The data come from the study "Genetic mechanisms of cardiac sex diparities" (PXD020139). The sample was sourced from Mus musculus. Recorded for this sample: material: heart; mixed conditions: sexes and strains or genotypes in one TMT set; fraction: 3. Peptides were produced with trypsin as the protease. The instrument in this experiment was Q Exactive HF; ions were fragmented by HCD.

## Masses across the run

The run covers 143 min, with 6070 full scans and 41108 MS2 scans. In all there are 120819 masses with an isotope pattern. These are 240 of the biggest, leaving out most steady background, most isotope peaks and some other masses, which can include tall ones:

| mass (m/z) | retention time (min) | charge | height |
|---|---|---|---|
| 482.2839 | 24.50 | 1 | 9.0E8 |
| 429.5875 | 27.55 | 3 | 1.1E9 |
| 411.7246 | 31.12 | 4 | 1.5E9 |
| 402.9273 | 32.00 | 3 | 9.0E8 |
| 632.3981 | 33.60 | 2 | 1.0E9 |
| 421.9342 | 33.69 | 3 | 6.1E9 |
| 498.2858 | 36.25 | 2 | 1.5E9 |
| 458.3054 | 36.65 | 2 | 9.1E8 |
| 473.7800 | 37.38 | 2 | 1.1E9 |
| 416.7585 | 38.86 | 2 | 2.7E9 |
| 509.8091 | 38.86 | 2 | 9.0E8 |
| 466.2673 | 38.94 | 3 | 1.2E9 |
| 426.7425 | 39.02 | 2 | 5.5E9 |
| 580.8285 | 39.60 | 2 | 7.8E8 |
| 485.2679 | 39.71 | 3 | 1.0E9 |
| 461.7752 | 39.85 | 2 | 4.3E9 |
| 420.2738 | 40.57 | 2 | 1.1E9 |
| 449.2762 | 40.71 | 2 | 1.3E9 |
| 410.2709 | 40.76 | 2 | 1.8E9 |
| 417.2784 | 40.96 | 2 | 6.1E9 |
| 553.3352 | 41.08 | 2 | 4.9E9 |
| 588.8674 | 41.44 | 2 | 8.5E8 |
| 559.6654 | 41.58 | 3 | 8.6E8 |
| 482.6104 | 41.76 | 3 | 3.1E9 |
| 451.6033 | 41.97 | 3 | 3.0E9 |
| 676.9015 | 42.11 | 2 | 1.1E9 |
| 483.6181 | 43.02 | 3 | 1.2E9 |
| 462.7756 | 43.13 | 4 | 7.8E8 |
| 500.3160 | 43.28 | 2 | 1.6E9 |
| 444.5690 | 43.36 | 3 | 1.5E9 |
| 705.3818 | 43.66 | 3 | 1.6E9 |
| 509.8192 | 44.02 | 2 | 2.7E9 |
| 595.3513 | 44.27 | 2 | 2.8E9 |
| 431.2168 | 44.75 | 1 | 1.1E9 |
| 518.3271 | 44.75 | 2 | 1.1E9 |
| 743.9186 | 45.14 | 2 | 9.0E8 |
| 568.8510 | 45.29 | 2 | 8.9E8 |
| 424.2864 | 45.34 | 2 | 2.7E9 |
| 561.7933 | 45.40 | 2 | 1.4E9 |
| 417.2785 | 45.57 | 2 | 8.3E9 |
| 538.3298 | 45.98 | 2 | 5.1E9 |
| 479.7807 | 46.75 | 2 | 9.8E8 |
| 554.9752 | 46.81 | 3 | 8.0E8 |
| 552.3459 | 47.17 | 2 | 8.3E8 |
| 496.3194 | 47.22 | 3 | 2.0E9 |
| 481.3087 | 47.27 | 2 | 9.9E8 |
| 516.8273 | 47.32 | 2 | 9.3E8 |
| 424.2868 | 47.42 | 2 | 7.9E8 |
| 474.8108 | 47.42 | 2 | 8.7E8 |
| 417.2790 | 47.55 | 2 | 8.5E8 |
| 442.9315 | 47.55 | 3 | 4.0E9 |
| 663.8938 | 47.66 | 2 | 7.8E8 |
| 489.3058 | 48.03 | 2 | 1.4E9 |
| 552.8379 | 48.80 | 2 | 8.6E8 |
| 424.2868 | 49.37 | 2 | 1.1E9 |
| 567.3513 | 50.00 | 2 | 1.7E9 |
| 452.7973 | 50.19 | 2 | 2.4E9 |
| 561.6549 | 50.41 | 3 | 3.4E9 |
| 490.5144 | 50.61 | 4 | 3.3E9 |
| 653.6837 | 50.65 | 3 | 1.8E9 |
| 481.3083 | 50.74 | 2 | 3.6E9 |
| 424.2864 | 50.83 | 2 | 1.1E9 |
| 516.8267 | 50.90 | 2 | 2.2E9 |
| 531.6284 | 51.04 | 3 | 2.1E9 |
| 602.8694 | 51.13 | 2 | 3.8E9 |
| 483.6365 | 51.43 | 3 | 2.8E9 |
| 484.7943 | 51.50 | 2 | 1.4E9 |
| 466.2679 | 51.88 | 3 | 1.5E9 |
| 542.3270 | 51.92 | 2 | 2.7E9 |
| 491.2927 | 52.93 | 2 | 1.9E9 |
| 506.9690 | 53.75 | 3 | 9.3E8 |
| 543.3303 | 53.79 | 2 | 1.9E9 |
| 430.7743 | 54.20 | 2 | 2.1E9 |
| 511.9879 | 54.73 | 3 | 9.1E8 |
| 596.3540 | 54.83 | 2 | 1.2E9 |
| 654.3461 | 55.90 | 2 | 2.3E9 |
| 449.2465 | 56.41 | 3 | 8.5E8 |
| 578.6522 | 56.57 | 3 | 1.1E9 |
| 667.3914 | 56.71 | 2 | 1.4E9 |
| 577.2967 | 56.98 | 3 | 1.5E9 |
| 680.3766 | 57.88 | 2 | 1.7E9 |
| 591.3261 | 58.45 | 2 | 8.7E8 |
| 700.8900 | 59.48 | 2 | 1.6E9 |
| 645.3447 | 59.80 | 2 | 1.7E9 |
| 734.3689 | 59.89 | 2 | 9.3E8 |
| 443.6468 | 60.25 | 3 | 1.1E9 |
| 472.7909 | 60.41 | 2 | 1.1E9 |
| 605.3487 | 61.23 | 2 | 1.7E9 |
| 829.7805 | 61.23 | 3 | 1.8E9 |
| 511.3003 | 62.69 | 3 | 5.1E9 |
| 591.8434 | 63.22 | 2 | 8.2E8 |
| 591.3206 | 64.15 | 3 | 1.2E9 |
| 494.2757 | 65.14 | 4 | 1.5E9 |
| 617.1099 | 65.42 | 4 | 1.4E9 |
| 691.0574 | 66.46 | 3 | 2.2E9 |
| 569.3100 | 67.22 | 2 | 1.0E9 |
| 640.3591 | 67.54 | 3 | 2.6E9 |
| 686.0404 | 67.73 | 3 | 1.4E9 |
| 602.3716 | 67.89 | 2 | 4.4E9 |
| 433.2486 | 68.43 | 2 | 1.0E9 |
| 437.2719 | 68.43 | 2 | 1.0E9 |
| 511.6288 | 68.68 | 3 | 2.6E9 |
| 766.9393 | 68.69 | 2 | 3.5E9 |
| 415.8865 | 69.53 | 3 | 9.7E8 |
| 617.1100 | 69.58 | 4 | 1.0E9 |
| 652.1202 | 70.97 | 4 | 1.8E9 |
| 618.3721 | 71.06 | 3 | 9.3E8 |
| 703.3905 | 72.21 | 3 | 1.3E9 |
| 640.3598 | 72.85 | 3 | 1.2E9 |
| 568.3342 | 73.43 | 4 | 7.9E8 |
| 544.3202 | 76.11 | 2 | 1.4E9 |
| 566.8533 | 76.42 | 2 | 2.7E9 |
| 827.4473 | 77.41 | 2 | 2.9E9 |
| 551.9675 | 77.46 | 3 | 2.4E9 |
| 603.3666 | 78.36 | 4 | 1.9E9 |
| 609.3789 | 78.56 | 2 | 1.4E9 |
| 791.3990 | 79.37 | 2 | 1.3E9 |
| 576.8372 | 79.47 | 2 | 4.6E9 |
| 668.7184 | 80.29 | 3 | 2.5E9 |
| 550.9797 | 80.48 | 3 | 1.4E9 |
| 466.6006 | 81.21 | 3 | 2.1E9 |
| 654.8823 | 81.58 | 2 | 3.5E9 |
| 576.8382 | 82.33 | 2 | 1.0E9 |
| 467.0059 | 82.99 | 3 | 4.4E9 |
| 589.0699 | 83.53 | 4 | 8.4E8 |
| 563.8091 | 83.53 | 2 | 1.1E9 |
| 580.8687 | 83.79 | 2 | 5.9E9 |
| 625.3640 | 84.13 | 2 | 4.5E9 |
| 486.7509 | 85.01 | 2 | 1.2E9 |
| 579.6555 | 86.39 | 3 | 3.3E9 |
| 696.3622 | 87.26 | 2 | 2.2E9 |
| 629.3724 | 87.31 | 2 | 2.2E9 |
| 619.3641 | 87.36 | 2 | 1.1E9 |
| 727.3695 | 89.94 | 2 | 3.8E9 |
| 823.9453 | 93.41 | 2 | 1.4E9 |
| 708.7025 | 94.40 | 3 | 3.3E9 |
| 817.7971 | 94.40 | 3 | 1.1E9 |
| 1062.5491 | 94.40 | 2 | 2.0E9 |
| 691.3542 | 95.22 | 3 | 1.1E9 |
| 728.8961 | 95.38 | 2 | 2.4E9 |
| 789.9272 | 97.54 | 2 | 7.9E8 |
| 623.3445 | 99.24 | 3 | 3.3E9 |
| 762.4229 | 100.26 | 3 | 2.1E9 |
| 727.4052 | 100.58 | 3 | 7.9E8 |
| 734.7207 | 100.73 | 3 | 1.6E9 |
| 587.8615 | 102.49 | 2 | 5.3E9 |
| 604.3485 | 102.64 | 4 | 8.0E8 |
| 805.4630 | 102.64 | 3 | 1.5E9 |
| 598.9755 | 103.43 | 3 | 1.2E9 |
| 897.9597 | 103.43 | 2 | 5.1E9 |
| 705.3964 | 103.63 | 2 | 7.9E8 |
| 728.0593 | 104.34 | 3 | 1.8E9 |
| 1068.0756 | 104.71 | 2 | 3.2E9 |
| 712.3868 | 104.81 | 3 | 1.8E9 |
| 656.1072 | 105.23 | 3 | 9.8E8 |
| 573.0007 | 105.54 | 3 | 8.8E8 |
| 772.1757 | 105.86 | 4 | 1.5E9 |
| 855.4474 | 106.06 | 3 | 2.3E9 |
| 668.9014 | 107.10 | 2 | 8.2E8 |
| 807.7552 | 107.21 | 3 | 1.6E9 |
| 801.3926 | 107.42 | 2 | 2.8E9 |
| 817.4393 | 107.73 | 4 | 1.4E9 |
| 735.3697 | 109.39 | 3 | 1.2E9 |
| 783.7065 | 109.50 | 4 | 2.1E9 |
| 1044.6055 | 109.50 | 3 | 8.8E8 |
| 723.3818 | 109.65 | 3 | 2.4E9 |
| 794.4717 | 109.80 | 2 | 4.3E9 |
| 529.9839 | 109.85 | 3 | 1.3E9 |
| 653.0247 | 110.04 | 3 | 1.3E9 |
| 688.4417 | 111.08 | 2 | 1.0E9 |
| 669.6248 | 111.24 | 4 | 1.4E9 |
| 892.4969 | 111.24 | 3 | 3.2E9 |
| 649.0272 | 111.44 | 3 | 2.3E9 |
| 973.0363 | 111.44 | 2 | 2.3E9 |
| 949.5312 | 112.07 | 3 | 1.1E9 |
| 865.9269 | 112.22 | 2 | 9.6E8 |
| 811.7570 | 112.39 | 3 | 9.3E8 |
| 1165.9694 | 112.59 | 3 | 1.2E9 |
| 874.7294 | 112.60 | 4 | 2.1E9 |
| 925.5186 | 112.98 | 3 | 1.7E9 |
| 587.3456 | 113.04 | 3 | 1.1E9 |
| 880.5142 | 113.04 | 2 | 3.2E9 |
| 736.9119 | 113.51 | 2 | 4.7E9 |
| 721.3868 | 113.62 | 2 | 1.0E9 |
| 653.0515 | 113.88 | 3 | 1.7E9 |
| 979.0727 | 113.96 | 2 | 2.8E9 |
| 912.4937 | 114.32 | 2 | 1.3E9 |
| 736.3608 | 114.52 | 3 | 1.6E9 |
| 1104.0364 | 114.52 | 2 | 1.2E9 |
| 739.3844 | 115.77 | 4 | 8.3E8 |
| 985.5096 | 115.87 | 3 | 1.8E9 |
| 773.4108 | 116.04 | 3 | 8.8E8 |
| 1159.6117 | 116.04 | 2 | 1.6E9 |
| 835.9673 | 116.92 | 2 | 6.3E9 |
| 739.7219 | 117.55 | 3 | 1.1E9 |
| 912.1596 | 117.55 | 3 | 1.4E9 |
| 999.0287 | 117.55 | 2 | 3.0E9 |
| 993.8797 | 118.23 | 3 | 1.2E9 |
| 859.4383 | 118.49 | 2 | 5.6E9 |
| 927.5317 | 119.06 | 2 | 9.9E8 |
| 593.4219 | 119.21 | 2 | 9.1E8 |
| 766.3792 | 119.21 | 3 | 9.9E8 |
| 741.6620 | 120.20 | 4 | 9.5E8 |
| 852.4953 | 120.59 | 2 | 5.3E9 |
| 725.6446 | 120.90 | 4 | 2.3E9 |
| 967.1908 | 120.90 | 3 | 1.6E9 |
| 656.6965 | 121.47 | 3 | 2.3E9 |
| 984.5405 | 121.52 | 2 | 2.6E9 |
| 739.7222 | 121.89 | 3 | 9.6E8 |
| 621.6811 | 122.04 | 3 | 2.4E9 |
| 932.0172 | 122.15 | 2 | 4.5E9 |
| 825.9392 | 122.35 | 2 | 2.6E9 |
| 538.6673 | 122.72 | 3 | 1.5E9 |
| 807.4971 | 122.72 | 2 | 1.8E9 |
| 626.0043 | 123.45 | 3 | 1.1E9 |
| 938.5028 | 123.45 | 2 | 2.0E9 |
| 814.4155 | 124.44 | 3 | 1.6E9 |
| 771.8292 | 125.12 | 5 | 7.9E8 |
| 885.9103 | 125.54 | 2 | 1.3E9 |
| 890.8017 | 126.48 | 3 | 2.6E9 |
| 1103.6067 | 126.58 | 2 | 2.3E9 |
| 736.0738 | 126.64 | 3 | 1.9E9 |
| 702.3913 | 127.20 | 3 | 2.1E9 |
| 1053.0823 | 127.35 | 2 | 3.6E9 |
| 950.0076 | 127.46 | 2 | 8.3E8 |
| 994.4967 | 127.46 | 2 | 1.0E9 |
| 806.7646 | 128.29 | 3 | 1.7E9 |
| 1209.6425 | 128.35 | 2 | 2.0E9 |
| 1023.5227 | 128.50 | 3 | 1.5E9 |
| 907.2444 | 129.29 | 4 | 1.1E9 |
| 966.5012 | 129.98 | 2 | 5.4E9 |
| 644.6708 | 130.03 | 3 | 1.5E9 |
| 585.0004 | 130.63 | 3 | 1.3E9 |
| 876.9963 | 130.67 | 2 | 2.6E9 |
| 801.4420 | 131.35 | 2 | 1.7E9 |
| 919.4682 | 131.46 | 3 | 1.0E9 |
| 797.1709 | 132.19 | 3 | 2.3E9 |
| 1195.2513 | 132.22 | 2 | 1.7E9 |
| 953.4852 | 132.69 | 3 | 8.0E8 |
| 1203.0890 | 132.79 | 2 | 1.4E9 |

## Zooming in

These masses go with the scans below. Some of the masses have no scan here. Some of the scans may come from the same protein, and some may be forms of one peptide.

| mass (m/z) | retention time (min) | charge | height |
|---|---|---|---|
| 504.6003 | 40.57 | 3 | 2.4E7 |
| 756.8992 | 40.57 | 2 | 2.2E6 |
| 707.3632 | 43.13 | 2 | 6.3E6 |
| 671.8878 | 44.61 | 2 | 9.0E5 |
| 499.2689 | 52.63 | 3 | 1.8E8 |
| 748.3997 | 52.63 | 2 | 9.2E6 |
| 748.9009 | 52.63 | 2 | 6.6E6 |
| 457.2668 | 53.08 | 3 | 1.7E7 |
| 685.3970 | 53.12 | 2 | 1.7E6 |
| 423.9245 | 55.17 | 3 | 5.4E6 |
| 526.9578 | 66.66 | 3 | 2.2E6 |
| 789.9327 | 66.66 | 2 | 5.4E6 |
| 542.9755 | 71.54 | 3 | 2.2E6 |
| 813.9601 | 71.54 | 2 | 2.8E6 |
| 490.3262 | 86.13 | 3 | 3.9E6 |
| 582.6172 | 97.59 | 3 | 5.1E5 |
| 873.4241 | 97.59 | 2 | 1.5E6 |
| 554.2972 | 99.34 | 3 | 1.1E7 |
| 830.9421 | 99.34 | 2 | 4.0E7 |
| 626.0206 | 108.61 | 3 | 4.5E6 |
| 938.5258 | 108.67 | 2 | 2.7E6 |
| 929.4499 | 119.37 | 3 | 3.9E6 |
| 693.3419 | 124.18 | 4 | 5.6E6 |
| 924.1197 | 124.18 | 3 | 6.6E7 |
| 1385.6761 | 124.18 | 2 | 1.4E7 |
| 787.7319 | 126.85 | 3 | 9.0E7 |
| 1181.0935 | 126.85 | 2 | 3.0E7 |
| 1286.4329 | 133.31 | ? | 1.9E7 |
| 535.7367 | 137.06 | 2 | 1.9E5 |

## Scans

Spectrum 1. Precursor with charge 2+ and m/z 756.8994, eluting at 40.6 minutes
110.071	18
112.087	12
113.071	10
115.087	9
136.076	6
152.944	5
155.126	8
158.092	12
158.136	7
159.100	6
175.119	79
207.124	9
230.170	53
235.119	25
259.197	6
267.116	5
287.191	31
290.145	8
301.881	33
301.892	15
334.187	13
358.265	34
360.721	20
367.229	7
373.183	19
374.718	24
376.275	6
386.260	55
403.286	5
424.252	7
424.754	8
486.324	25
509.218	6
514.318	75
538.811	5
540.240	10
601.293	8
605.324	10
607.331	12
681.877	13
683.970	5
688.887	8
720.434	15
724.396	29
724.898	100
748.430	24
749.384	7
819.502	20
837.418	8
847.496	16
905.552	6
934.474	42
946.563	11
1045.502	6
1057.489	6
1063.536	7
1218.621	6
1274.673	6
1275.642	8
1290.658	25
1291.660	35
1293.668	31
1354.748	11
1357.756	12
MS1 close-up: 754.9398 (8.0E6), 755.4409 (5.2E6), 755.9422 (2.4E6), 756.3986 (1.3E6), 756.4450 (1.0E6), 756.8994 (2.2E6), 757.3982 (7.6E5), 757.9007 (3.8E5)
Matched peaks: [(175.119, "y(1)"), (290.145, "y(2)"), (287.191, "b(1)"), (386.260, "b(2)"), (514.318, "b(3)"), (748.430, "b(5)"), (374.718, "b(5)^2"), (847.496, "b(6)"), (424.252, "b(6)^2"), (946.563, "b(7)"), (158.092, "y(1)-NH3"), (373.183, "y(3)-CH4SO"), (601.293, "y(5)-CH4SO"), (837.418, "y(7)-CH4SO"), (934.474, "y(8)-CH4SO"), (259.197, "a(1)"), (358.265, "a(2)"), (486.324, "a(3)"), (720.434, "a(5)"), (819.502, "a(6)"), (724.396, "parent-CH4SO^2"), (334.187, "internal PHV"), (110.071, "H immonium"), (112.087, "R-NH3 immonium"), (230.170, "intact tag"), (424.754, "b(6)^2 13C"), (724.898, "parent-CH4SO^2 13C")]
Peptide call: [TMT6plex]-GVQPHVVEM[Oxidation]DR with an M+1 precursor (0.99)

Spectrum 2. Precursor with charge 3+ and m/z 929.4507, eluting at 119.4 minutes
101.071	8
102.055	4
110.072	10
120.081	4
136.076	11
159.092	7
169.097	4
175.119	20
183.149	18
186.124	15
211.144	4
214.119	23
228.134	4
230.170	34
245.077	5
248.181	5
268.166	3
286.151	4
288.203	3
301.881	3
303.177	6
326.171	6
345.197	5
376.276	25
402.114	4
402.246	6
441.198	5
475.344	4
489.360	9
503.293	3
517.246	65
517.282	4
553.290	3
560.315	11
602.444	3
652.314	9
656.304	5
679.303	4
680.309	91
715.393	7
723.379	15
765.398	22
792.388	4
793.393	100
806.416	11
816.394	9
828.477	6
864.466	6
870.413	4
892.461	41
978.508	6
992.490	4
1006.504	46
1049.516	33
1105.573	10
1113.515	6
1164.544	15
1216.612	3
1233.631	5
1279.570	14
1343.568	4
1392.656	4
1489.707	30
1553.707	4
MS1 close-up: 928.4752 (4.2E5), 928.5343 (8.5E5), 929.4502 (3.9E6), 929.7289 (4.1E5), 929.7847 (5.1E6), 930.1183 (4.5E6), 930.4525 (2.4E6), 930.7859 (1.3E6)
Matched peaks: [(175.119, "y(1)"), (303.177, "y(2)"), (402.246, "y(3)"), (503.293, "y(4)"), (560.315, "y(5)"), (723.379, "y(6)"), (870.413, "y(7)"), (1113.515, "y(9)"), (1343.568, "y(11)"), (1553.707, "y(13)"), (345.197, "b(1)"), (517.246, "b(3)"), (680.309, "b(4)"), (793.393, "b(5)"), (892.461, "b(6)"), (1006.504, "b(7)"), (1105.573, "b(8)"), (1233.631, "b(9)"), (286.151, "y(2)-NH3"), (806.416, "y(7)-CH4SO"), (992.490, "y(8)-CH4SO"), (1049.516, "y(9)-CH4SO"), (1164.544, "y(10)-CH4SO"), (1279.570, "y(11)-CH4SO"), (1392.656, "y(12)-CH4SO"), (1489.707, "y(13)-CH4SO"), (1216.612, "b(9)-NH3"), (652.314, "a(4)"), (765.398, "a(5)"), (864.466, "a(6)"), (978.508, "a(7)"), (183.149, "internal PI-CO"), (186.124, "internal VN-CO"), (211.144, "internal PI"), (214.119, "internal VN"), (228.134, "internal VQ"), (326.171, "internal PID"), (441.198, "internal PIDD"), (101.071, "Q immonium"), (136.076, "Y immonium"), (159.092, "W immonium"), (230.170, "intact tag")]
Peptide call: [TMT6plex]-DGDYIVNVQPIDDGWM[Oxidation]YGTVQR (0.99)

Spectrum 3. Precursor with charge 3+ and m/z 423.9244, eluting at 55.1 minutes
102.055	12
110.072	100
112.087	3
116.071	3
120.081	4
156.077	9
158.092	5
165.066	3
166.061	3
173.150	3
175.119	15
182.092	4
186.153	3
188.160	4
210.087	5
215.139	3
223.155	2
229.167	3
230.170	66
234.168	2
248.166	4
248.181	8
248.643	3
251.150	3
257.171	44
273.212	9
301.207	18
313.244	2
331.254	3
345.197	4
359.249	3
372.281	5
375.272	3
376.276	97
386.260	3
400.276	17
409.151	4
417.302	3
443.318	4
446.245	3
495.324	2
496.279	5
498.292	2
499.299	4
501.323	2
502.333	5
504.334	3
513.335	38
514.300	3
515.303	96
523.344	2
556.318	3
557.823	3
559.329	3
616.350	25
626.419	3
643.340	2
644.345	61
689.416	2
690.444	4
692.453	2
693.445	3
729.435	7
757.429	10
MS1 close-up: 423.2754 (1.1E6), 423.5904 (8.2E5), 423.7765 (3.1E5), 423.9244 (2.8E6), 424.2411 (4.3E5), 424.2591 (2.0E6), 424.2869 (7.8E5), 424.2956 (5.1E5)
Matched peaks: [(376.276, "y(1)"), (513.335, "y(2)"), (257.171, "y(2)^2"), (626.419, "y(3)"), (301.207, "b(1)"), (400.276, "b(2)"), (515.303, "b(3)"), (644.345, "b(4)"), (757.429, "b(5)"), (359.249, "y(1)-NH3"), (495.324, "y(2)-H2O"), (273.212, "a(1)"), (372.281, "a(2)"), (616.350, "a(4)"), (729.435, "a(5)"), (223.155, "internal LH-CO"), (251.150, "internal LH"), (102.055, "E immonium"), (110.072, "H immonium"), (230.170, "intact tag")]
Peptide call: [TMT6plex]-AVDELHK[TMT6plex] (0.99)

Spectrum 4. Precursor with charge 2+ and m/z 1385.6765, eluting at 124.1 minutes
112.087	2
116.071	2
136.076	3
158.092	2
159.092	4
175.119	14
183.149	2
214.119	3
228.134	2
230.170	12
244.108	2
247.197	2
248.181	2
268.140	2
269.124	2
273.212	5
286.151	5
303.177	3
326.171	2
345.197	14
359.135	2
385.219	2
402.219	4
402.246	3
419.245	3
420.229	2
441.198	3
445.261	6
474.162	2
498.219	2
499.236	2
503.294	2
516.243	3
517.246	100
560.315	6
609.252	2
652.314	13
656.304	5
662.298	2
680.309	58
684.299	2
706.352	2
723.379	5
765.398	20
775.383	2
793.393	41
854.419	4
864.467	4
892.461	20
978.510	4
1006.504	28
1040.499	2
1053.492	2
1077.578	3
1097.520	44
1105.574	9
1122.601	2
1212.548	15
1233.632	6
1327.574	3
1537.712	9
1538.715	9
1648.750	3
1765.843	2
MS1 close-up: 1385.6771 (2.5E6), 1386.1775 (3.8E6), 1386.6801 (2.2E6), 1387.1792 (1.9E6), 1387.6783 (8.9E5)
Compared with scan 2, this peptide measures about 15.99 Da lighter. Recurring here: that scan's b(8), b(9), y(1), y(2), y(3), y(4), y(5) and y(6). Shifted by that mass: scan 2's y(7) to 854.419, y(9) to 1097.520, y(11) to 1327.574, y(13) to 1537.712.
Matched peaks: [(175.119, "y(1)"), (303.177, "y(2)"), (402.246, "y(3)"), (503.294, "y(4)"), (560.315, "y(5)"), (723.379, "y(6)"), (854.419, "y(7)"), (1040.499, "y(8)"), (1097.520, "y(9)"), (1212.548, "y(10)"), (1327.574, "y(11)"), (1537.712, "y(13)"), (345.197, "b(1)"), (402.219, "b(2)"), (517.246, "b(3)"), (680.309, "b(4)"), (793.393, "b(5)"), (892.461, "b(6)"), (1006.504, "b(7)"), (1105.574, "b(8)"), (1233.632, "b(9)"), (158.092, "y(1)-NH3"), (286.151, "y(2)-NH3"), (385.219, "y(3)-NH3"), (706.352, "y(6)-NH3"), (1648.750, "y(14)-NH3"), (499.236, "b(3)-H2O"), (662.298, "b(4)-H2O"), (775.383, "b(5)-H2O"), (652.314, "a(4)"), (765.398, "a(5)"), (864.467, "a(6)"), (978.510, "a(7)"), (1077.578, "a(8)"), (214.119, "internal VN"), (228.134, "internal VQ"), (244.108, "internal GW"), (326.171, "internal PID"), (359.135, "internal DGW"), (441.198, "internal PIDD"), (474.162, "internal DDGW"), (498.219, "internal PIDDG"), (684.299, "internal PIDDGW"), (112.087, "R-NH3 immonium"), (136.076, "Y immonium"), (159.092, "W immonium"), (230.170, "intact tag"), (1538.715, "y(13) 13C")]
Peptide call: [TMT6plex]-DGDYIVNVQPIDDGWMYGTVQR (0.99)

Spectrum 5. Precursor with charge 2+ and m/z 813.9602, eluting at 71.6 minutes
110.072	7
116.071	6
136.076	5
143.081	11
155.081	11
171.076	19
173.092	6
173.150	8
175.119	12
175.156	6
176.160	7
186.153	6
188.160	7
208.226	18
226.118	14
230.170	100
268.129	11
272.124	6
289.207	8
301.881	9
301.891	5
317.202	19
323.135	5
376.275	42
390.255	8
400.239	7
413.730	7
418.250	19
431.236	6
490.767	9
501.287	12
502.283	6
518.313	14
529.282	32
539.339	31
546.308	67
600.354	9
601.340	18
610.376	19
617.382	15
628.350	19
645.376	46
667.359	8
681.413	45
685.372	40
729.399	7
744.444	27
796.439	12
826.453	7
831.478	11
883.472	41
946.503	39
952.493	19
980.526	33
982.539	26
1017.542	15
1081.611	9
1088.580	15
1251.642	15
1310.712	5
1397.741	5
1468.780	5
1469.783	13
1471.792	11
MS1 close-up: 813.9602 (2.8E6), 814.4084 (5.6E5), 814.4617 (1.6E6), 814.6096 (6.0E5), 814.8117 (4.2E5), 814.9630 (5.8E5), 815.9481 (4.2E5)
Matched peaks: [(376.275, "y(1)"), (539.339, "y(2)"), (610.376, "y(3)"), (681.413, "y(4)"), (796.439, "y(5)"), (883.472, "y(6)"), (982.539, "y(7)"), (1081.611, "y(8)"), (1310.712, "y(10)"), (317.202, "b(1)"), (418.250, "b(2)"), (546.308, "b(3)"), (645.376, "b(4)"), (744.444, "b(5)"), (831.478, "b(6)"), (946.503, "b(7)"), (1017.542, "b(8)"), (1088.580, "b(9)"), (1251.642, "b(10)"), (400.239, "b(2)-H2O"), (529.282, "b(3)-NH3"), (628.350, "b(4)-NH3"), (289.207, "a(1)"), (390.255, "a(2)"), (518.313, "a(3)"), (617.382, "a(4)"), (143.081, "internal AA"), (136.076, "Y immonium"), (230.170, "intact tag")]
Peptide call: [TMT6plex]-STQVVSDAAYK[TMT6plex] (0.99)

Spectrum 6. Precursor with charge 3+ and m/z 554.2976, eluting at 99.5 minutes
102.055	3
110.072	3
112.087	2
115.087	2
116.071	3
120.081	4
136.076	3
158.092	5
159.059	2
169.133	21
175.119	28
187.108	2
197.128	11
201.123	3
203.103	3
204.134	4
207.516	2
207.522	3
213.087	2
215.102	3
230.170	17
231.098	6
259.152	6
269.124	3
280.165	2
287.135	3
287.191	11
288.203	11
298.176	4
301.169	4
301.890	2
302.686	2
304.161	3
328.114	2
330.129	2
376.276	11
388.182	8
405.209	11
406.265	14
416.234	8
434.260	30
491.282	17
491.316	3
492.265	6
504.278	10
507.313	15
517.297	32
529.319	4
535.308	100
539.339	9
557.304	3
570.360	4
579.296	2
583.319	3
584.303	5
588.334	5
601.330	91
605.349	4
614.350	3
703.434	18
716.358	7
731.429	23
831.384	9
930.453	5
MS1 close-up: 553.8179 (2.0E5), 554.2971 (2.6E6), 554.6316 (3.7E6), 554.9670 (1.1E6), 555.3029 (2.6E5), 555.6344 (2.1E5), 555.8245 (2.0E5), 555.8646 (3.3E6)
Matched peaks: [(175.119, "y(1)"), (304.161, "y(2)"), (405.209, "y(3)"), (504.278, "y(4)"), (601.330, "y(5)"), (301.169, "y(5)^2"), (716.358, "y(6)"), (831.384, "y(7)"), (930.453, "y(8)"), (287.191, "b(1)"), (434.260, "b(2)"), (535.308, "b(3)"), (731.429, "b(5)"), (158.092, "y(1)-NH3"), (287.135, "y(2)-NH3"), (388.182, "y(3)-NH3"), (583.319, "y(5)-H2O"), (584.303, "y(5)-NH3"), (517.297, "b(3)-H2O"), (614.350, "b(4)-H2O"), (406.265, "a(2)"), (507.313, "a(3)"), (703.434, "a(5)"), (169.133, "internal PV-CO"), (187.108, "internal VD-CO"), (197.128, "internal PV"), (201.123, "internal VT"), (203.103, "internal TE-CO"), (213.087, "internal DP"), (215.102, "internal VD"), (231.098, "internal TE"), (280.165, "internal TPV-H2O"), (298.176, "internal TPV"), (328.114, "internal DDP"), (330.129, "internal VDD"), (102.055, "E immonium"), (112.087, "R-NH3 immonium"), (120.081, "F immonium"), (230.170, "intact tag")]
Peptide call: [TMT6plex]-GFTPVVDDPVTER (0.99)

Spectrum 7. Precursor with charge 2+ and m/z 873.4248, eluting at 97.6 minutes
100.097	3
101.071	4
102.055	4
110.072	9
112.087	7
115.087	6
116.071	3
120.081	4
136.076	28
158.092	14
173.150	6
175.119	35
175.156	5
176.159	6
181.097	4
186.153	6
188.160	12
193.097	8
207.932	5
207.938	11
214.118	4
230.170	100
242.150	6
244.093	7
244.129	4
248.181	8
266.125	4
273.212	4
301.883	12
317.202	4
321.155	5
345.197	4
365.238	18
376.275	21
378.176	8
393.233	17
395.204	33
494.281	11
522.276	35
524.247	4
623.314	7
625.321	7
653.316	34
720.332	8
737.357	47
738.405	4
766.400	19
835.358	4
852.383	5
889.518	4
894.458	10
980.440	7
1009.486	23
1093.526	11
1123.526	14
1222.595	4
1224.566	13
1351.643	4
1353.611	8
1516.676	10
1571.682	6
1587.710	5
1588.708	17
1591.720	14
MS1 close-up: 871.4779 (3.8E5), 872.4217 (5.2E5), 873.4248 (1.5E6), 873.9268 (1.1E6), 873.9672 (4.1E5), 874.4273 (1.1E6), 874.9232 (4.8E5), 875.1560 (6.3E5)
Matched peaks: [(175.119, "y(1)"), (395.204, "y(3)"), (524.247, "y(4)"), (623.314, "y(5)"), (737.357, "y(6)"), (852.383, "y(7)"), (980.440, "y(8)"), (1093.526, "y(9)"), (1224.566, "y(10)"), (1353.611, "y(11)"), (393.233, "b(1)"), (522.276, "b(2)"), (653.316, "b(3)"), (766.400, "b(4)"), (894.458, "b(5)"), (1009.486, "b(6)"), (1123.526, "b(7)"), (1222.595, "b(8)"), (1351.643, "b(9)"), (158.092, "y(1)-NH3"), (321.155, "y(2)-NH3"), (378.176, "y(3)-NH3"), (720.332, "y(6)-NH3"), (835.358, "y(7)-NH3"), (365.238, "a(1)"), (494.281, "a(2)"), (625.321, "a(3)"), (738.405, "a(4)"), (214.118, "internal NV"), (242.150, "internal LQ"), (244.093, "internal QD"), (101.071, "Q immonium"), (102.055, "E immonium"), (112.087, "R-NH3 immonium"), (136.076, "Y immonium"), (230.170, "intact tag")]
Peptide call: [TMT6plex]-YEMLQDNVEGYR (0.99)

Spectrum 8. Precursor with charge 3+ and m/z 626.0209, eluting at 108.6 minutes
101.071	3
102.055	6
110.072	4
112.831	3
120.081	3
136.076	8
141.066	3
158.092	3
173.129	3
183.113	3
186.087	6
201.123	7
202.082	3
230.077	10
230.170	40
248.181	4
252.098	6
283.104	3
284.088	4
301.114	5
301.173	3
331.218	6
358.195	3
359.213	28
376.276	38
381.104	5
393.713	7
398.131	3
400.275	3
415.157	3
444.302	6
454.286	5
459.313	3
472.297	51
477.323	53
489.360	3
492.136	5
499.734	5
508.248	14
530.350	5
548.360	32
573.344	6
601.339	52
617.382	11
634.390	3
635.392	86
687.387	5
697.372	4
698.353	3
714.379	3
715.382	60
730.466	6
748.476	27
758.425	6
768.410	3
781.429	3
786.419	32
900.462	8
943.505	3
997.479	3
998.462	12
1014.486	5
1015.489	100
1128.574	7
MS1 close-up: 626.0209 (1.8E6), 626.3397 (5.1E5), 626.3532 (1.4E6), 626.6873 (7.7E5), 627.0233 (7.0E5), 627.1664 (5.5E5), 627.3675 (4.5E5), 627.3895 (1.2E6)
Matched peaks: [(376.276, "y(1)"), (477.323, "y(2)"), (548.360, "y(3)"), (635.392, "y(4)"), (748.476, "y(5)"), (359.213, "b(1)"), (472.297, "b(2)"), (601.339, "b(3)"), (715.382, "b(4)"), (786.419, "b(5)"), (900.462, "b(6)"), (1015.489, "b(7)"), (1128.574, "b(8)"), (459.313, "y(2)-H2O"), (530.350, "y(3)-H2O"), (617.382, "y(4)-H2O"), (730.466, "y(5)-H2O"), (454.286, "b(2)-H2O"), (697.372, "b(4)-H2O"), (698.353, "b(4)-NH3"), (768.410, "b(5)-H2O"), (997.479, "b(7)-H2O"), (998.462, "b(7)-NH3"), (331.218, "a(1)"), (444.302, "a(2)"), (573.344, "a(3)"), (687.387, "a(4)"), (758.425, "a(5)"), (158.092, "internal NA-CO"), (173.129, "internal LS-CO"), (183.113, "internal LS-H2O"), (186.087, "internal NA"), (201.123, "internal LS"), (202.082, "internal ND-CO"), (230.077, "internal ND"), (301.114, "internal AND"), (415.157, "internal NAND"), (102.055, "E immonium"), (230.170, "intact tag")]
Peptide call: [TMT6plex]-ELENANDLLSATK[TMT6plex] (0.99)

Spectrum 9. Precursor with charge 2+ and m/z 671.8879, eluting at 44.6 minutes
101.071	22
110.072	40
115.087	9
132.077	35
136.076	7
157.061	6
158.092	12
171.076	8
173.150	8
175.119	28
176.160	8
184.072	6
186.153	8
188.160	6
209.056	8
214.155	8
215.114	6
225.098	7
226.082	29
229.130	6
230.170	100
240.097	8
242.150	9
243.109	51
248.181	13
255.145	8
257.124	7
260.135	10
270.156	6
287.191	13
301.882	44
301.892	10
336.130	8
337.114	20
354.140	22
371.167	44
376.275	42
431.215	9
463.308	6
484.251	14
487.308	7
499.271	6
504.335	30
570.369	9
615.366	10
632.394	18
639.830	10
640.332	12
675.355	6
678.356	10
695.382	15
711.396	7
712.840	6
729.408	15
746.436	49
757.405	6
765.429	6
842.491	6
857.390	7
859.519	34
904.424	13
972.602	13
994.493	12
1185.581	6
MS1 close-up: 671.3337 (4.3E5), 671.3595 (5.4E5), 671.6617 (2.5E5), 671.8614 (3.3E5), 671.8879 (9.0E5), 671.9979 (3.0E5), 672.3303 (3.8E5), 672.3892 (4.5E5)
Matched peaks: [(376.275, "y(1)"), (504.335, "y(2)"), (632.394, "y(3)"), (746.436, "y(4)"), (859.519, "y(5)"), (972.602, "y(6)"), (243.109, "b(2)"), (371.167, "b(3)"), (484.251, "b(4)"), (487.308, "y(2)-NH3"), (615.366, "y(3)-NH3"), (729.408, "y(4)-NH3"), (842.491, "y(5)-NH3"), (225.098, "b(2)-H2O"), (226.082, "b(2)-NH3"), (354.140, "b(3)-NH3"), (215.114, "a(2)"), (101.071, "Q immonium"), (230.170, "intact tag")]
Peptide call: NQQLINQQK[TMT6plex] (0.99)

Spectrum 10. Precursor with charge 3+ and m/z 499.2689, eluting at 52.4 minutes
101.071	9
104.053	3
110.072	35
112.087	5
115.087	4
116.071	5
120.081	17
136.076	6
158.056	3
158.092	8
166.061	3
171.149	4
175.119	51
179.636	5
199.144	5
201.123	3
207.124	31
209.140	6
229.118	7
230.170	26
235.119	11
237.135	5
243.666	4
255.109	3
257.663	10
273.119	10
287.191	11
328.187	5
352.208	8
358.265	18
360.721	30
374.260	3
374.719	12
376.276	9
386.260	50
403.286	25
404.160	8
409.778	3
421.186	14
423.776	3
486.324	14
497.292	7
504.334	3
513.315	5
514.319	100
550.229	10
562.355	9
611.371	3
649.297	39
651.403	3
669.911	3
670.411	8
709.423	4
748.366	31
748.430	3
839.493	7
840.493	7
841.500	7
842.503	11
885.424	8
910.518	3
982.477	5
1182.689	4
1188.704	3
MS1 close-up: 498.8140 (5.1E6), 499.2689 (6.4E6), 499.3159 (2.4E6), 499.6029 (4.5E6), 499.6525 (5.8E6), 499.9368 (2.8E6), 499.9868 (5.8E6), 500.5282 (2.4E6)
Matched peaks: [(175.119, "y(1)"), (421.186, "y(3)"), (550.229, "y(4)"), (649.297, "y(5)"), (748.366, "y(6)"), (885.424, "y(7)"), (982.477, "y(8)"), (287.191, "b(1)"), (386.260, "b(2)"), (514.319, "b(3)"), (611.371, "b(4)"), (748.430, "b(5)"), (374.719, "b(5)^2"), (158.092, "y(1)-NH3"), (273.119, "y(2)-NH3"), (404.160, "y(3)-NH3"), (497.292, "b(3)-NH3"), (358.265, "a(2)"), (486.324, "a(3)"), (171.149, "internal VV-CO"), (199.144, "internal VV"), (201.123, "internal VE-CO"), (207.124, "internal PH-CO"), (209.140, "internal HV-CO"), (229.118, "internal VE"), (235.119, "internal PH"), (237.135, "internal HV"), (328.187, "internal VVE"), (101.071, "Q immonium"), (104.053, "M immonium"), (110.072, "H immonium"), (112.087, "R-NH3 immonium"), (230.170, "intact tag")]
Peptide call: [TMT6plex]-GVQPHVVEMDR (0.99)

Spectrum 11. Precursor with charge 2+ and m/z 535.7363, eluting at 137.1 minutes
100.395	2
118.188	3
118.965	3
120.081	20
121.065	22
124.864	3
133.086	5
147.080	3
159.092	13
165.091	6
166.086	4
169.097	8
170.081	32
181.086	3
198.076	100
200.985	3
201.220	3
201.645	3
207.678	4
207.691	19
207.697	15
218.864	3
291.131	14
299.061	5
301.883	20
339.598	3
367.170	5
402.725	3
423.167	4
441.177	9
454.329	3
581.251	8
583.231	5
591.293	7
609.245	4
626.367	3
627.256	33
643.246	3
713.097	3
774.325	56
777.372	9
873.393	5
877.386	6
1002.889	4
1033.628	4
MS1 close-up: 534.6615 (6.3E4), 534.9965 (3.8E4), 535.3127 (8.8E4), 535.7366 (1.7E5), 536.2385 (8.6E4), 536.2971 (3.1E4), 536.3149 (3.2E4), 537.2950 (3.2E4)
Matched peaks: -
Peptide call: none found

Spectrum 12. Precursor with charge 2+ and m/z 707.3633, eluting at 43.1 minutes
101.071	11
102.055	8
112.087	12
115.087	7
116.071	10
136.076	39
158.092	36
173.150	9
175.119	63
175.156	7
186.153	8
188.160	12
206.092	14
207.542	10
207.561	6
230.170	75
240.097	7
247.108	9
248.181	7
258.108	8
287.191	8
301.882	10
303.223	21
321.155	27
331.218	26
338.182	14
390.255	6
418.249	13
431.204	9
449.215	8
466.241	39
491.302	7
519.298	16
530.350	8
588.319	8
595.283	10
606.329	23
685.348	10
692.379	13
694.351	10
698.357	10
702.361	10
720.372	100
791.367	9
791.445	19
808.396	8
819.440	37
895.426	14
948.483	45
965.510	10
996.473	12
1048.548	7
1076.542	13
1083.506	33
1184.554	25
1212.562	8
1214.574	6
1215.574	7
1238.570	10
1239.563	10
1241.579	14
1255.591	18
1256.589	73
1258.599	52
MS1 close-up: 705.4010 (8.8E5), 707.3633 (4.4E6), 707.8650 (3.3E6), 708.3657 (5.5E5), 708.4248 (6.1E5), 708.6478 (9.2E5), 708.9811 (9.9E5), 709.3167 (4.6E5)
Matched peaks: [(175.119, "y(1)"), (338.182, "y(2)"), (466.241, "y(3)"), (595.283, "y(4)"), (694.351, "y(5)"), (808.396, "y(6)"), (895.426, "y(7)"), (996.473, "y(8)"), (1083.506, "y(9)"), (331.218, "b(1)"), (418.249, "b(2)"), (519.298, "b(3)"), (606.329, "b(4)"), (720.372, "b(5)"), (819.440, "b(6)"), (948.483, "b(7)"), (1076.542, "b(8)"), (158.092, "y(1)-NH3"), (321.155, "y(2)-NH3"), (449.215, "y(3)-NH3"), (791.367, "y(6)-NH3"), (588.319, "b(4)-H2O"), (702.361, "b(5)-H2O"), (303.223, "a(1)"), (390.255, "a(2)"), (491.302, "a(3)"), (692.379, "a(5)"), (791.445, "a(6)"), (1048.548, "a(8)"), (698.357, "parent-H2O^2"), (240.097, "internal EQ-H2O"), (258.108, "internal EQ"), (101.071, "Q immonium"), (102.055, "E immonium"), (112.087, "R-NH3 immonium"), (136.076, "Y immonium"), (230.170, "intact tag")]
Peptide call: [TMT6plex]-TSTSNVEQYR (0.99)

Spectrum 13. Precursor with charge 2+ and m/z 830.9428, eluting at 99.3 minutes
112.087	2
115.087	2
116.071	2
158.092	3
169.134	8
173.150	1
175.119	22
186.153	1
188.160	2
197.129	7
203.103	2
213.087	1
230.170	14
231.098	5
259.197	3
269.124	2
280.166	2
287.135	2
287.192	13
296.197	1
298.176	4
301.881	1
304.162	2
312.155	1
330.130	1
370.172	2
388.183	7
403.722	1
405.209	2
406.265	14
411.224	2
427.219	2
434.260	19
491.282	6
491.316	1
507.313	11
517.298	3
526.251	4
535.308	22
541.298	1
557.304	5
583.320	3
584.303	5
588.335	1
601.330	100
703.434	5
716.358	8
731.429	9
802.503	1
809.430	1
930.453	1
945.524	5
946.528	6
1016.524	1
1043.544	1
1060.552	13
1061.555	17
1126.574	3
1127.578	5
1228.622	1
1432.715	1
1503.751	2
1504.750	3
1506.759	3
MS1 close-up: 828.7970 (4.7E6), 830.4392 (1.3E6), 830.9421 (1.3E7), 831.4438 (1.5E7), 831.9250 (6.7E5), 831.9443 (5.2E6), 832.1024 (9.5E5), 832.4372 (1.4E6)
The same neutral mass as scan 6, in a different charge state and at about the same time. The peaks in common include that scan's b(3), b(5), y(1), y(2), y(3), y(5), y(6) and y(8).
Matched peaks: [(175.119, "y(1)"), (304.162, "y(2)"), (405.209, "y(3)"), (601.330, "y(5)"), (716.358, "y(6)"), (930.453, "y(8)"), (1126.574, "y(10)"), (287.192, "b(1)"), (434.260, "b(2)"), (535.308, "b(3)"), (731.429, "b(5)"), (945.524, "b(7)"), (1060.552, "b(8)"), (158.092, "y(1)-NH3"), (287.135, "y(2)-NH3"), (388.183, "y(3)-NH3"), (583.320, "y(5)-H2O"), (584.303, "y(5)-NH3"), (517.298, "b(3)-H2O"), (259.197, "a(1)"), (406.265, "a(2)"), (507.313, "a(3)"), (703.434, "a(5)"), (169.134, "internal PV-CO"), (197.129, "internal PV"), (203.103, "internal TE-CO"), (213.087, "internal DP"), (231.098, "internal TE"), (280.166, "internal TPV-H2O"), (296.197, "internal PVV"), (298.176, "internal TPV"), (312.155, "internal DPV"), (330.130, "internal VDD"), (411.224, "internal PVVD"), (427.219, "internal PVTE"), (526.251, "internal PVVDD"), (112.087, "R-NH3 immonium"), (230.170, "intact tag"), (946.528, "b(7) 13C"), (1061.555, "b(8) 13C")]
Peptide call: [TMT6plex]-GFTPVVDDPVTER (0.99)

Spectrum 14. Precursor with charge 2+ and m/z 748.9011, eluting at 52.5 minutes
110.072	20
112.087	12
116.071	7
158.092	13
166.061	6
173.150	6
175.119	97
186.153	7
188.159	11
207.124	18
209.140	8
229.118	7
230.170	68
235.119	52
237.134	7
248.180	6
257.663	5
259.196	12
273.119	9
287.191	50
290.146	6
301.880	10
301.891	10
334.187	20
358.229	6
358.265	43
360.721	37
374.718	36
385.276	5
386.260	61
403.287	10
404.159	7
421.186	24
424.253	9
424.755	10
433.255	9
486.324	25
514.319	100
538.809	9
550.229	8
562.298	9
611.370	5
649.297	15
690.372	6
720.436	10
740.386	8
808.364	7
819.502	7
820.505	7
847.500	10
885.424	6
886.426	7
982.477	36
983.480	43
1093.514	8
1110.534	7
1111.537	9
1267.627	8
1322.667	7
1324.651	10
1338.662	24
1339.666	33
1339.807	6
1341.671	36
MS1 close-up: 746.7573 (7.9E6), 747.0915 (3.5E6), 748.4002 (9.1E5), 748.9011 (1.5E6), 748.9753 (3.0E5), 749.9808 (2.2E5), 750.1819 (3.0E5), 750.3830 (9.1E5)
Matched peaks: [(175.119, "y(1)"), (290.146, "y(2)"), (421.186, "y(3)"), (550.229, "y(4)"), (649.297, "y(5)"), (885.424, "y(7)"), (982.477, "y(8)"), (1110.534, "y(9)"), (287.191, "b(1)"), (386.260, "b(2)"), (514.319, "b(3)"), (611.370, "b(4)"), (374.718, "b(5)^2"), (847.500, "b(6)"), (424.253, "b(6)^2"), (158.092, "y(1)-NH3"), (273.119, "y(2)-NH3"), (404.159, "y(3)-NH3"), (1093.514, "y(9)-NH3"), (259.196, "a(1)"), (358.265, "a(2)"), (486.324, "a(3)"), (819.502, "a(6)"), (207.124, "internal PH-CO"), (209.140, "internal HV-CO"), (229.118, "internal VE"), (235.119, "internal PH"), (237.134, "internal HV"), (334.187, "internal PHV"), (433.255, "internal PHVV"), (562.298, "internal PHVVE"), (110.072, "H immonium"), (112.087, "R-NH3 immonium"), (230.170, "intact tag"), (424.755, "b(6)^2 13C"), (820.505, "a(6) 13C"), (886.426, "y(7) 13C"), (983.480, "y(8) 13C"), (1111.537, "y(9) 13C")]
Peptide call: [TMT6plex]-GVQPHVVEMDR with an M+1 precursor (0.99)

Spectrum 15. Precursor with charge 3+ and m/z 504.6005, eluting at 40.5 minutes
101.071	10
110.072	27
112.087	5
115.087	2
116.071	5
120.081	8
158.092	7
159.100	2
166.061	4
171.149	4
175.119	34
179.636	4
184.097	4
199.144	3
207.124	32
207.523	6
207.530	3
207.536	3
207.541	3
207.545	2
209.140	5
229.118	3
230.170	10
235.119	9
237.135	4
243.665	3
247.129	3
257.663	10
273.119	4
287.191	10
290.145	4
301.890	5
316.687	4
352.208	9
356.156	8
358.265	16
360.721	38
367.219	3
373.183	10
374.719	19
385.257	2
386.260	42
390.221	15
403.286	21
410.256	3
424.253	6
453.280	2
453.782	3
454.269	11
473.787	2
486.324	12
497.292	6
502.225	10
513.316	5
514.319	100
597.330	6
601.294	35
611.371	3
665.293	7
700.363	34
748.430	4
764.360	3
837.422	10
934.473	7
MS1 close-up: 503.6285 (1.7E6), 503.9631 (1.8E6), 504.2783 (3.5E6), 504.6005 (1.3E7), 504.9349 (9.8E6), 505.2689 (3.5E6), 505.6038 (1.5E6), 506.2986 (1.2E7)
Against scan 10, this peptide measures about 15.99 Da heavier. The peaks in common include that scan's b(1), b(2), b(3), b(4), b(5), b(5)^2 and y(1). Moved by the same mass: scan 10's y(5) to 665.293, y(6) to 764.360.
Matched peaks: [(175.119, "y(1)"), (290.145, "y(2)"), (665.293, "y(5)"), (764.360, "y(6)"), (287.191, "b(1)"), (386.260, "b(2)"), (514.319, "b(3)"), (611.371, "b(4)"), (748.430, "b(5)"), (374.719, "b(5)^2"), (424.253, "b(6)^2"), (473.787, "b(7)^2"), (158.092, "y(1)-NH3"), (273.119, "y(2)-NH3"), (373.183, "y(3)-CH4SO"), (502.225, "y(4)-CH4SO"), (601.294, "y(5)-CH4SO"), (700.363, "y(6)-CH4SO"), (837.422, "y(7)-CH4SO"), (934.473, "y(8)-CH4SO"), (497.292, "b(3)-NH3"), (358.265, "a(2)"), (486.324, "a(3)"), (171.149, "internal VV-CO"), (199.144, "internal VV"), (207.124, "internal PH-CO"), (209.140, "internal HV-CO"), (229.118, "internal VE"), (235.119, "internal PH"), (237.135, "internal HV"), (101.071, "Q immonium"), (110.072, "H immonium"), (112.087, "R-NH3 immonium"), (230.170, "intact tag")]
Peptide call: [TMT6plex]-GVQPHVVEM[Oxidation]DR (0.99)

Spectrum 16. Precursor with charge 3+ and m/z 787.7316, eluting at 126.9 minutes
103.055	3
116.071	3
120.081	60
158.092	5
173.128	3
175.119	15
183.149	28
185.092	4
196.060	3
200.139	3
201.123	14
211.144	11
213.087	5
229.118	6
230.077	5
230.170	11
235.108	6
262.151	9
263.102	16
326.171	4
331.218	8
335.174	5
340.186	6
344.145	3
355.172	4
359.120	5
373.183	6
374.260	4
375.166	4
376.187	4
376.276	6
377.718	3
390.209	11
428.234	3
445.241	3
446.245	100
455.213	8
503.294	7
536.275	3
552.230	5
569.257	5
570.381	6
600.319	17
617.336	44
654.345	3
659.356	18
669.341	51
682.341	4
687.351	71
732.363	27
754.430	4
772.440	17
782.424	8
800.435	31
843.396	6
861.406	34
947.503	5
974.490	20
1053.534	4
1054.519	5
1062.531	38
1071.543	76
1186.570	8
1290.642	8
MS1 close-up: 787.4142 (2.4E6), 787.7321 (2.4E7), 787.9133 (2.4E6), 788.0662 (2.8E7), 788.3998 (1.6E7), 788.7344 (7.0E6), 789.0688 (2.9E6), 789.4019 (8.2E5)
Matched peaks: [(175.119, "y(1)"), (262.151, "y(2)"), (390.209, "y(3)"), (503.294, "y(4)"), (617.336, "y(5)"), (732.363, "y(6)"), (861.406, "y(7)"), (974.490, "y(8)"), (1071.543, "y(9)"), (536.275, "y(9)^2"), (1186.570, "y(10)"), (331.218, "b(1)"), (446.245, "b(2)"), (600.319, "b(4)"), (687.351, "b(5)"), (800.435, "b(6)"), (947.503, "b(7)"), (1062.531, "b(8)"), (1290.642, "b(10)"), (158.092, "y(1)-NH3"), (373.183, "y(3)-NH3"), (843.396, "y(7)-H2O"), (1053.534, "y(9)-H2O"), (1054.519, "y(9)-NH3"), (428.234, "b(2)-H2O"), (669.341, "b(5)-H2O"), (782.424, "b(6)-H2O"), (659.356, "a(5)"), (772.440, "a(6)"), (173.128, "internal SI-CO"), (183.149, "internal PL-CO"), (185.092, "internal DP-CO"), (201.123, "internal SI"), (211.144, "internal PL"), (213.087, "internal DP"), (229.118, "internal DI"), (230.077, "internal DN"), (235.108, "internal FD-CO"), (263.102, "internal FD"), (326.171, "internal IDP"), (340.186, "internal PLE"), (344.145, "internal DID"), (359.120, "internal EDN"), (376.187, "internal IFD"), (455.213, "internal DPLE"), (569.257, "internal PLEDN"), (682.341, "internal PLEDNI"), (120.081, "F immonium"), (230.170, "intact tag")]
Peptide call: [TMT6plex]-TDPGSIFDIDPLEDNIQSR (0.99)

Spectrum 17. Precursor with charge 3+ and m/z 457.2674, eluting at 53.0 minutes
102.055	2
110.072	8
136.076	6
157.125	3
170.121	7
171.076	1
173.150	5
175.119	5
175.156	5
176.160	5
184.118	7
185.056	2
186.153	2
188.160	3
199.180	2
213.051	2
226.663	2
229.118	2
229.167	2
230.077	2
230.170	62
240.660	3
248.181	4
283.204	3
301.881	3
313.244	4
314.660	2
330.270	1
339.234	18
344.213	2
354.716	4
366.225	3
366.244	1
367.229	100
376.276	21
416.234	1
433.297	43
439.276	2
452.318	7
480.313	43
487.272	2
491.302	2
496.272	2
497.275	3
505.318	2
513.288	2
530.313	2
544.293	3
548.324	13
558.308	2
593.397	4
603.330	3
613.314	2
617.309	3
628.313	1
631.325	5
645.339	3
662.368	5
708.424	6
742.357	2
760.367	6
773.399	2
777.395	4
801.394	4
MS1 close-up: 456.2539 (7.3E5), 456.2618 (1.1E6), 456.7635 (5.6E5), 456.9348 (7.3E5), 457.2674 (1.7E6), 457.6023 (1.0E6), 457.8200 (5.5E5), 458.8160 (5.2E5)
Matched peaks: [(376.276, "y(1)"), (433.297, "y(2)"), (548.324, "y(3)"), (662.368, "y(4)"), (777.395, "y(5)"), (367.229, "b(1)"), (184.118, "b(1)^2"), (480.313, "b(2)"), (240.660, "b(2)^2"), (593.397, "b(3)"), (708.424, "b(4)"), (354.716, "b(4)^2"), (530.313, "y(3)-H2O"), (645.339, "y(4)-NH3"), (760.367, "y(5)-NH3"), (339.234, "a(1)"), (452.318, "a(2)"), (229.118, "internal LD"), (230.077, "internal DN"), (110.072, "H immonium"), (230.170, "intact tag")]
Peptide call: [TMT6plex]-HLLDNDGK[TMT6plex] (0.99)

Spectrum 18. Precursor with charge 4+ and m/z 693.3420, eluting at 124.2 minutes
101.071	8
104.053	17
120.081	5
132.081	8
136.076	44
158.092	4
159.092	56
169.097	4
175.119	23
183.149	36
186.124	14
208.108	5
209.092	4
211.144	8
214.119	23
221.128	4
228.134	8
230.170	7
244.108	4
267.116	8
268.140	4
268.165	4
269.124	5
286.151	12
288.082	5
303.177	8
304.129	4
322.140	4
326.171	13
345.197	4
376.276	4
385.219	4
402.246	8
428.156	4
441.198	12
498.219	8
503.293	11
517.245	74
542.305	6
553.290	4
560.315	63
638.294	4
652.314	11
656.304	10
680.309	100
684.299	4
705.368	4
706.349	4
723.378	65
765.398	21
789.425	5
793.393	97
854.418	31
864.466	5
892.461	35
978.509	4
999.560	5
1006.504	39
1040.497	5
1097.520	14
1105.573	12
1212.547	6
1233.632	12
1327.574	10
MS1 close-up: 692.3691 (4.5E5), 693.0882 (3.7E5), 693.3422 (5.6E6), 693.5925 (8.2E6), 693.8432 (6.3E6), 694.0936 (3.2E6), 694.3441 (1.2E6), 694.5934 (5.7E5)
The same neutral mass as scan 4, in a different charge state and at about the same time. The peaks in common include that scan's y(4), y(5), y(6), y(7), y(8), y(9), y(10) and y(11).
Matched peaks: [(175.119, "y(1)"), (303.177, "y(2)"), (402.246, "y(3)"), (503.293, "y(4)"), (560.315, "y(5)"), (723.378, "y(6)"), (854.418, "y(7)"), (1040.497, "y(8)"), (1097.520, "y(9)"), (1212.547, "y(10)"), (1327.574, "y(11)"), (345.197, "b(1)"), (517.245, "b(3)"), (680.309, "b(4)"), (793.393, "b(5)"), (892.461, "b(6)"), (1006.504, "b(7)"), (1105.573, "b(8)"), (1233.632, "b(9)"), (158.092, "y(1)-NH3"), (286.151, "y(2)-NH3"), (385.219, "y(3)-NH3"), (542.305, "y(5)-H2O"), (705.368, "y(6)-H2O"), (706.349, "y(6)-NH3"), (652.314, "a(4)"), (765.398, "a(5)"), (864.466, "a(6)"), (978.509, "a(7)"), (183.149, "internal PI-CO"), (186.124, "internal VN-CO"), (211.144, "internal PI"), (214.119, "internal VN"), (228.134, "internal VQ"), (244.108, "internal GW"), (288.082, "internal DDG"), (304.129, "internal YGT-H2O"), (322.140, "internal YGT"), (326.171, "internal PID"), (441.198, "internal PIDD"), (498.219, "internal PIDDG"), (684.299, "internal PIDDGW"), (101.071, "Q immonium"), (104.053, "M immonium"), (136.076, "Y immonium"), (159.092, "W immonium"), (230.170, "intact tag")]
Peptide call: [TMT6plex]-DGDYIVNVQPIDDGWMYGTVQR (0.99)

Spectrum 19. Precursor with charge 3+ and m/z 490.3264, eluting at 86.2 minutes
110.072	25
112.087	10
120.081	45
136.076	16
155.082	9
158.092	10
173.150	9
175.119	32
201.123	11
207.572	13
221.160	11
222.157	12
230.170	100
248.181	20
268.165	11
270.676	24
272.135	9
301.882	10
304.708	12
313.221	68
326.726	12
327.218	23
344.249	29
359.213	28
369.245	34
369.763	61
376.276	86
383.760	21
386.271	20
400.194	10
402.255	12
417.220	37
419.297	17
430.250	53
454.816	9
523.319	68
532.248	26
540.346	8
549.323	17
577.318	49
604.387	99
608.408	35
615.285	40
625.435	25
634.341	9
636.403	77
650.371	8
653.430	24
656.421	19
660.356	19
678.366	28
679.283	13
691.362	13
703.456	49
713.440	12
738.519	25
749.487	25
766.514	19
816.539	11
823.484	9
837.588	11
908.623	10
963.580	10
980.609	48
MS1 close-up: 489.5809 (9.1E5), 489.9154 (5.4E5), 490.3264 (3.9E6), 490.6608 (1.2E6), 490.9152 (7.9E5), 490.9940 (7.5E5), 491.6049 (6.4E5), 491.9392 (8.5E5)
Matched peaks: [(376.276, "y(1)"), (604.387, "y(3)"), (703.456, "y(4)"), (816.539, "y(5)"), (386.271, "b(1)"), (540.346, "b(3)"), (270.676, "b(3)^2"), (653.430, "b(4)"), (327.218, "b(4)^2"), (766.514, "b(5)"), (383.760, "b(5)^2"), (980.609, "b(7)"), (523.319, "b(3)-NH3"), (636.403, "b(4)-NH3"), (749.487, "b(5)-NH3"), (963.580, "b(7)-NH3"), (625.435, "a(4)"), (738.519, "a(5)"), (268.165, "internal PGI"), (112.087, "R-NH3 immonium"), (230.170, "intact tag")]
Peptide call: [TMT6plex]-RPGIIVDLK[TMT6plex] (0.99)
Likely interfering peptide: [TMT6plex]-EAFTIM[Oxidation]DQNR (3+, m/z 490.58): y(1) 175.119, y(3) 417.220, b(2) 430.250, y(4) 532.248, b(3) 577.318, b(4) 678.366, y(5) 679.283

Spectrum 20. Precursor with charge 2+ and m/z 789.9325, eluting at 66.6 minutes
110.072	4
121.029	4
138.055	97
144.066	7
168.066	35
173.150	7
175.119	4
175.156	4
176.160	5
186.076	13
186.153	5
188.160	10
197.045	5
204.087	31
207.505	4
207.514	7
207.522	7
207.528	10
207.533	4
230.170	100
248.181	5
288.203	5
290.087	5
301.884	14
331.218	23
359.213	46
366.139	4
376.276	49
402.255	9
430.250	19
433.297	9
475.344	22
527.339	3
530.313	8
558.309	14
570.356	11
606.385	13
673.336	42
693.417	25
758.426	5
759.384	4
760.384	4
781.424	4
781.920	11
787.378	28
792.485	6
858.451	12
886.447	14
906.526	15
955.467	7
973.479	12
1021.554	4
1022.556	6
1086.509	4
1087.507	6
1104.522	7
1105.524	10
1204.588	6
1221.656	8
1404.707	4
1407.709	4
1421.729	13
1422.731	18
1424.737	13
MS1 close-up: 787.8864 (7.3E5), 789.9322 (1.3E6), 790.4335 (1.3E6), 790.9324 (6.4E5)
Matched peaks: [(376.276, "y(1)"), (475.344, "y(2)"), (606.385, "y(3)"), (693.417, "y(4)"), (792.485, "y(5)"), (906.526, "y(6)"), (1021.554, "y(7)"), (359.213, "b(1)"), (430.250, "b(2)"), (558.309, "b(3)"), (673.336, "b(4)"), (787.378, "b(5)"), (886.447, "b(6)"), (973.479, "b(7)"), (1104.522, "b(8)"), (955.467, "b(7)-H2O"), (1086.509, "b(8)-H2O"), (331.218, "a(1)"), (402.255, "a(2)"), (530.313, "a(3)"), (759.384, "a(5)"), (858.451, "a(6)"), (781.424, "parent-NH3^2"), (230.170, "intact tag")]
Peptide call: [TMT6plex]-EAQN[Deamidated]NVSMVK[TMT6plex] (0.99)

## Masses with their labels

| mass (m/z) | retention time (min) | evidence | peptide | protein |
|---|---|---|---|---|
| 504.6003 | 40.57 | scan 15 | [TMT6plex]-GVQPHVVEM[Oxidation]DR | Nebl |
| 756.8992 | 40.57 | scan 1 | [TMT6plex]-GVQPHVVEM[Oxidation]DR with an M+1 precursor | Nebl |
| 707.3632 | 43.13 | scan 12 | [TMT6plex]-TSTSNVEQYR | Tpr |
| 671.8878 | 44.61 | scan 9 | NQQLINQQK[TMT6plex] | Tpr |
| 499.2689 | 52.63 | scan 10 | [TMT6plex]-GVQPHVVEMDR | Nebl |
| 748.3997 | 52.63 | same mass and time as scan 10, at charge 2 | [TMT6plex]-GVQPHVVEMDR | Nebl |
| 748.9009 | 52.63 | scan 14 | [TMT6plex]-GVQPHVVEMDR with an M+1 precursor | Nebl |
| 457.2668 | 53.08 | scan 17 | [TMT6plex]-HLLDNDGK[TMT6plex] | Cast |
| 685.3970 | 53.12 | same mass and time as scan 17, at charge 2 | [TMT6plex]-HLLDNDGK[TMT6plex] | Cast |
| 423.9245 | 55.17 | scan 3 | [TMT6plex]-AVDELHK[TMT6plex] | Tpr |
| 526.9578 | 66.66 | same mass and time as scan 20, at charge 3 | [TMT6plex]-EAQN[Deamidated]NVSMVK[TMT6plex] | Nebl |
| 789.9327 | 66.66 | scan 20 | [TMT6plex]-EAQN[Deamidated]NVSMVK[TMT6plex] | Nebl |
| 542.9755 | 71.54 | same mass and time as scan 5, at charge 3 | [TMT6plex]-STQVVSDAAYK[TMT6plex] | Nebl |
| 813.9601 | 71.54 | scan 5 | [TMT6plex]-STQVVSDAAYK[TMT6plex] | Nebl |
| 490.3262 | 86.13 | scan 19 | [TMT6plex]-RPGIIVDLK[TMT6plex] | Nebl |
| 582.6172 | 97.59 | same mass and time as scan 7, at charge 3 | [TMT6plex]-YEMLQDNVEGYR | Tpr |
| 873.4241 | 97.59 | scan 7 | [TMT6plex]-YEMLQDNVEGYR | Tpr |
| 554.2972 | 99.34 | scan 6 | [TMT6plex]-GFTPVVDDPVTER | Nebl |
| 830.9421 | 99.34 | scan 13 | [TMT6plex]-GFTPVVDDPVTER | Nebl |
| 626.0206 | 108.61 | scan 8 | [TMT6plex]-ELENANDLLSATK[TMT6plex] | Tpr |
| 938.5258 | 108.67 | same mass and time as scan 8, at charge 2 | [TMT6plex]-ELENANDLLSATK[TMT6plex] | Tpr |
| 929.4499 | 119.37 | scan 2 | [TMT6plex]-DGDYIVNVQPIDDGWM[Oxidation]YGTVQR | Nebl |
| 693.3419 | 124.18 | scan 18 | [TMT6plex]-DGDYIVNVQPIDDGWMYGTVQR | Nebl |
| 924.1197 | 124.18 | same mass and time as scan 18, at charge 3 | [TMT6plex]-DGDYIVNVQPIDDGWMYGTVQR | Nebl |
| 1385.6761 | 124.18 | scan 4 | [TMT6plex]-DGDYIVNVQPIDDGWMYGTVQR | Nebl |
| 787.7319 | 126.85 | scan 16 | [TMT6plex]-TDPGSIFDIDPLEDNIQSR | Nebl |
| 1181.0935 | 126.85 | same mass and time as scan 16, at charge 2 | [TMT6plex]-TDPGSIFDIDPLEDNIQSR | Nebl |
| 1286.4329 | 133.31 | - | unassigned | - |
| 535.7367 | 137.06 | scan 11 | unassigned | - |

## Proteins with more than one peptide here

- Scans 1, 2, 4, 5, 6, 10, 13, 14, 15, 16, 18, 19 and 20: 7 peptides of Nebulette (Nebl, B7ZCI2). These scans cover residues 775-784, 796-808, 812-842, 846-864 and 977-998 of its 1014 residues.
- Scans 3, 7, 8, 9 and 12: 5 peptides of Nucleoprotein TPR (Tpr, F6ZDS4). These scans cover residues 380-386, 426-438, 799-810, 1031-1040 and 1413-1421 of its 2431 residues.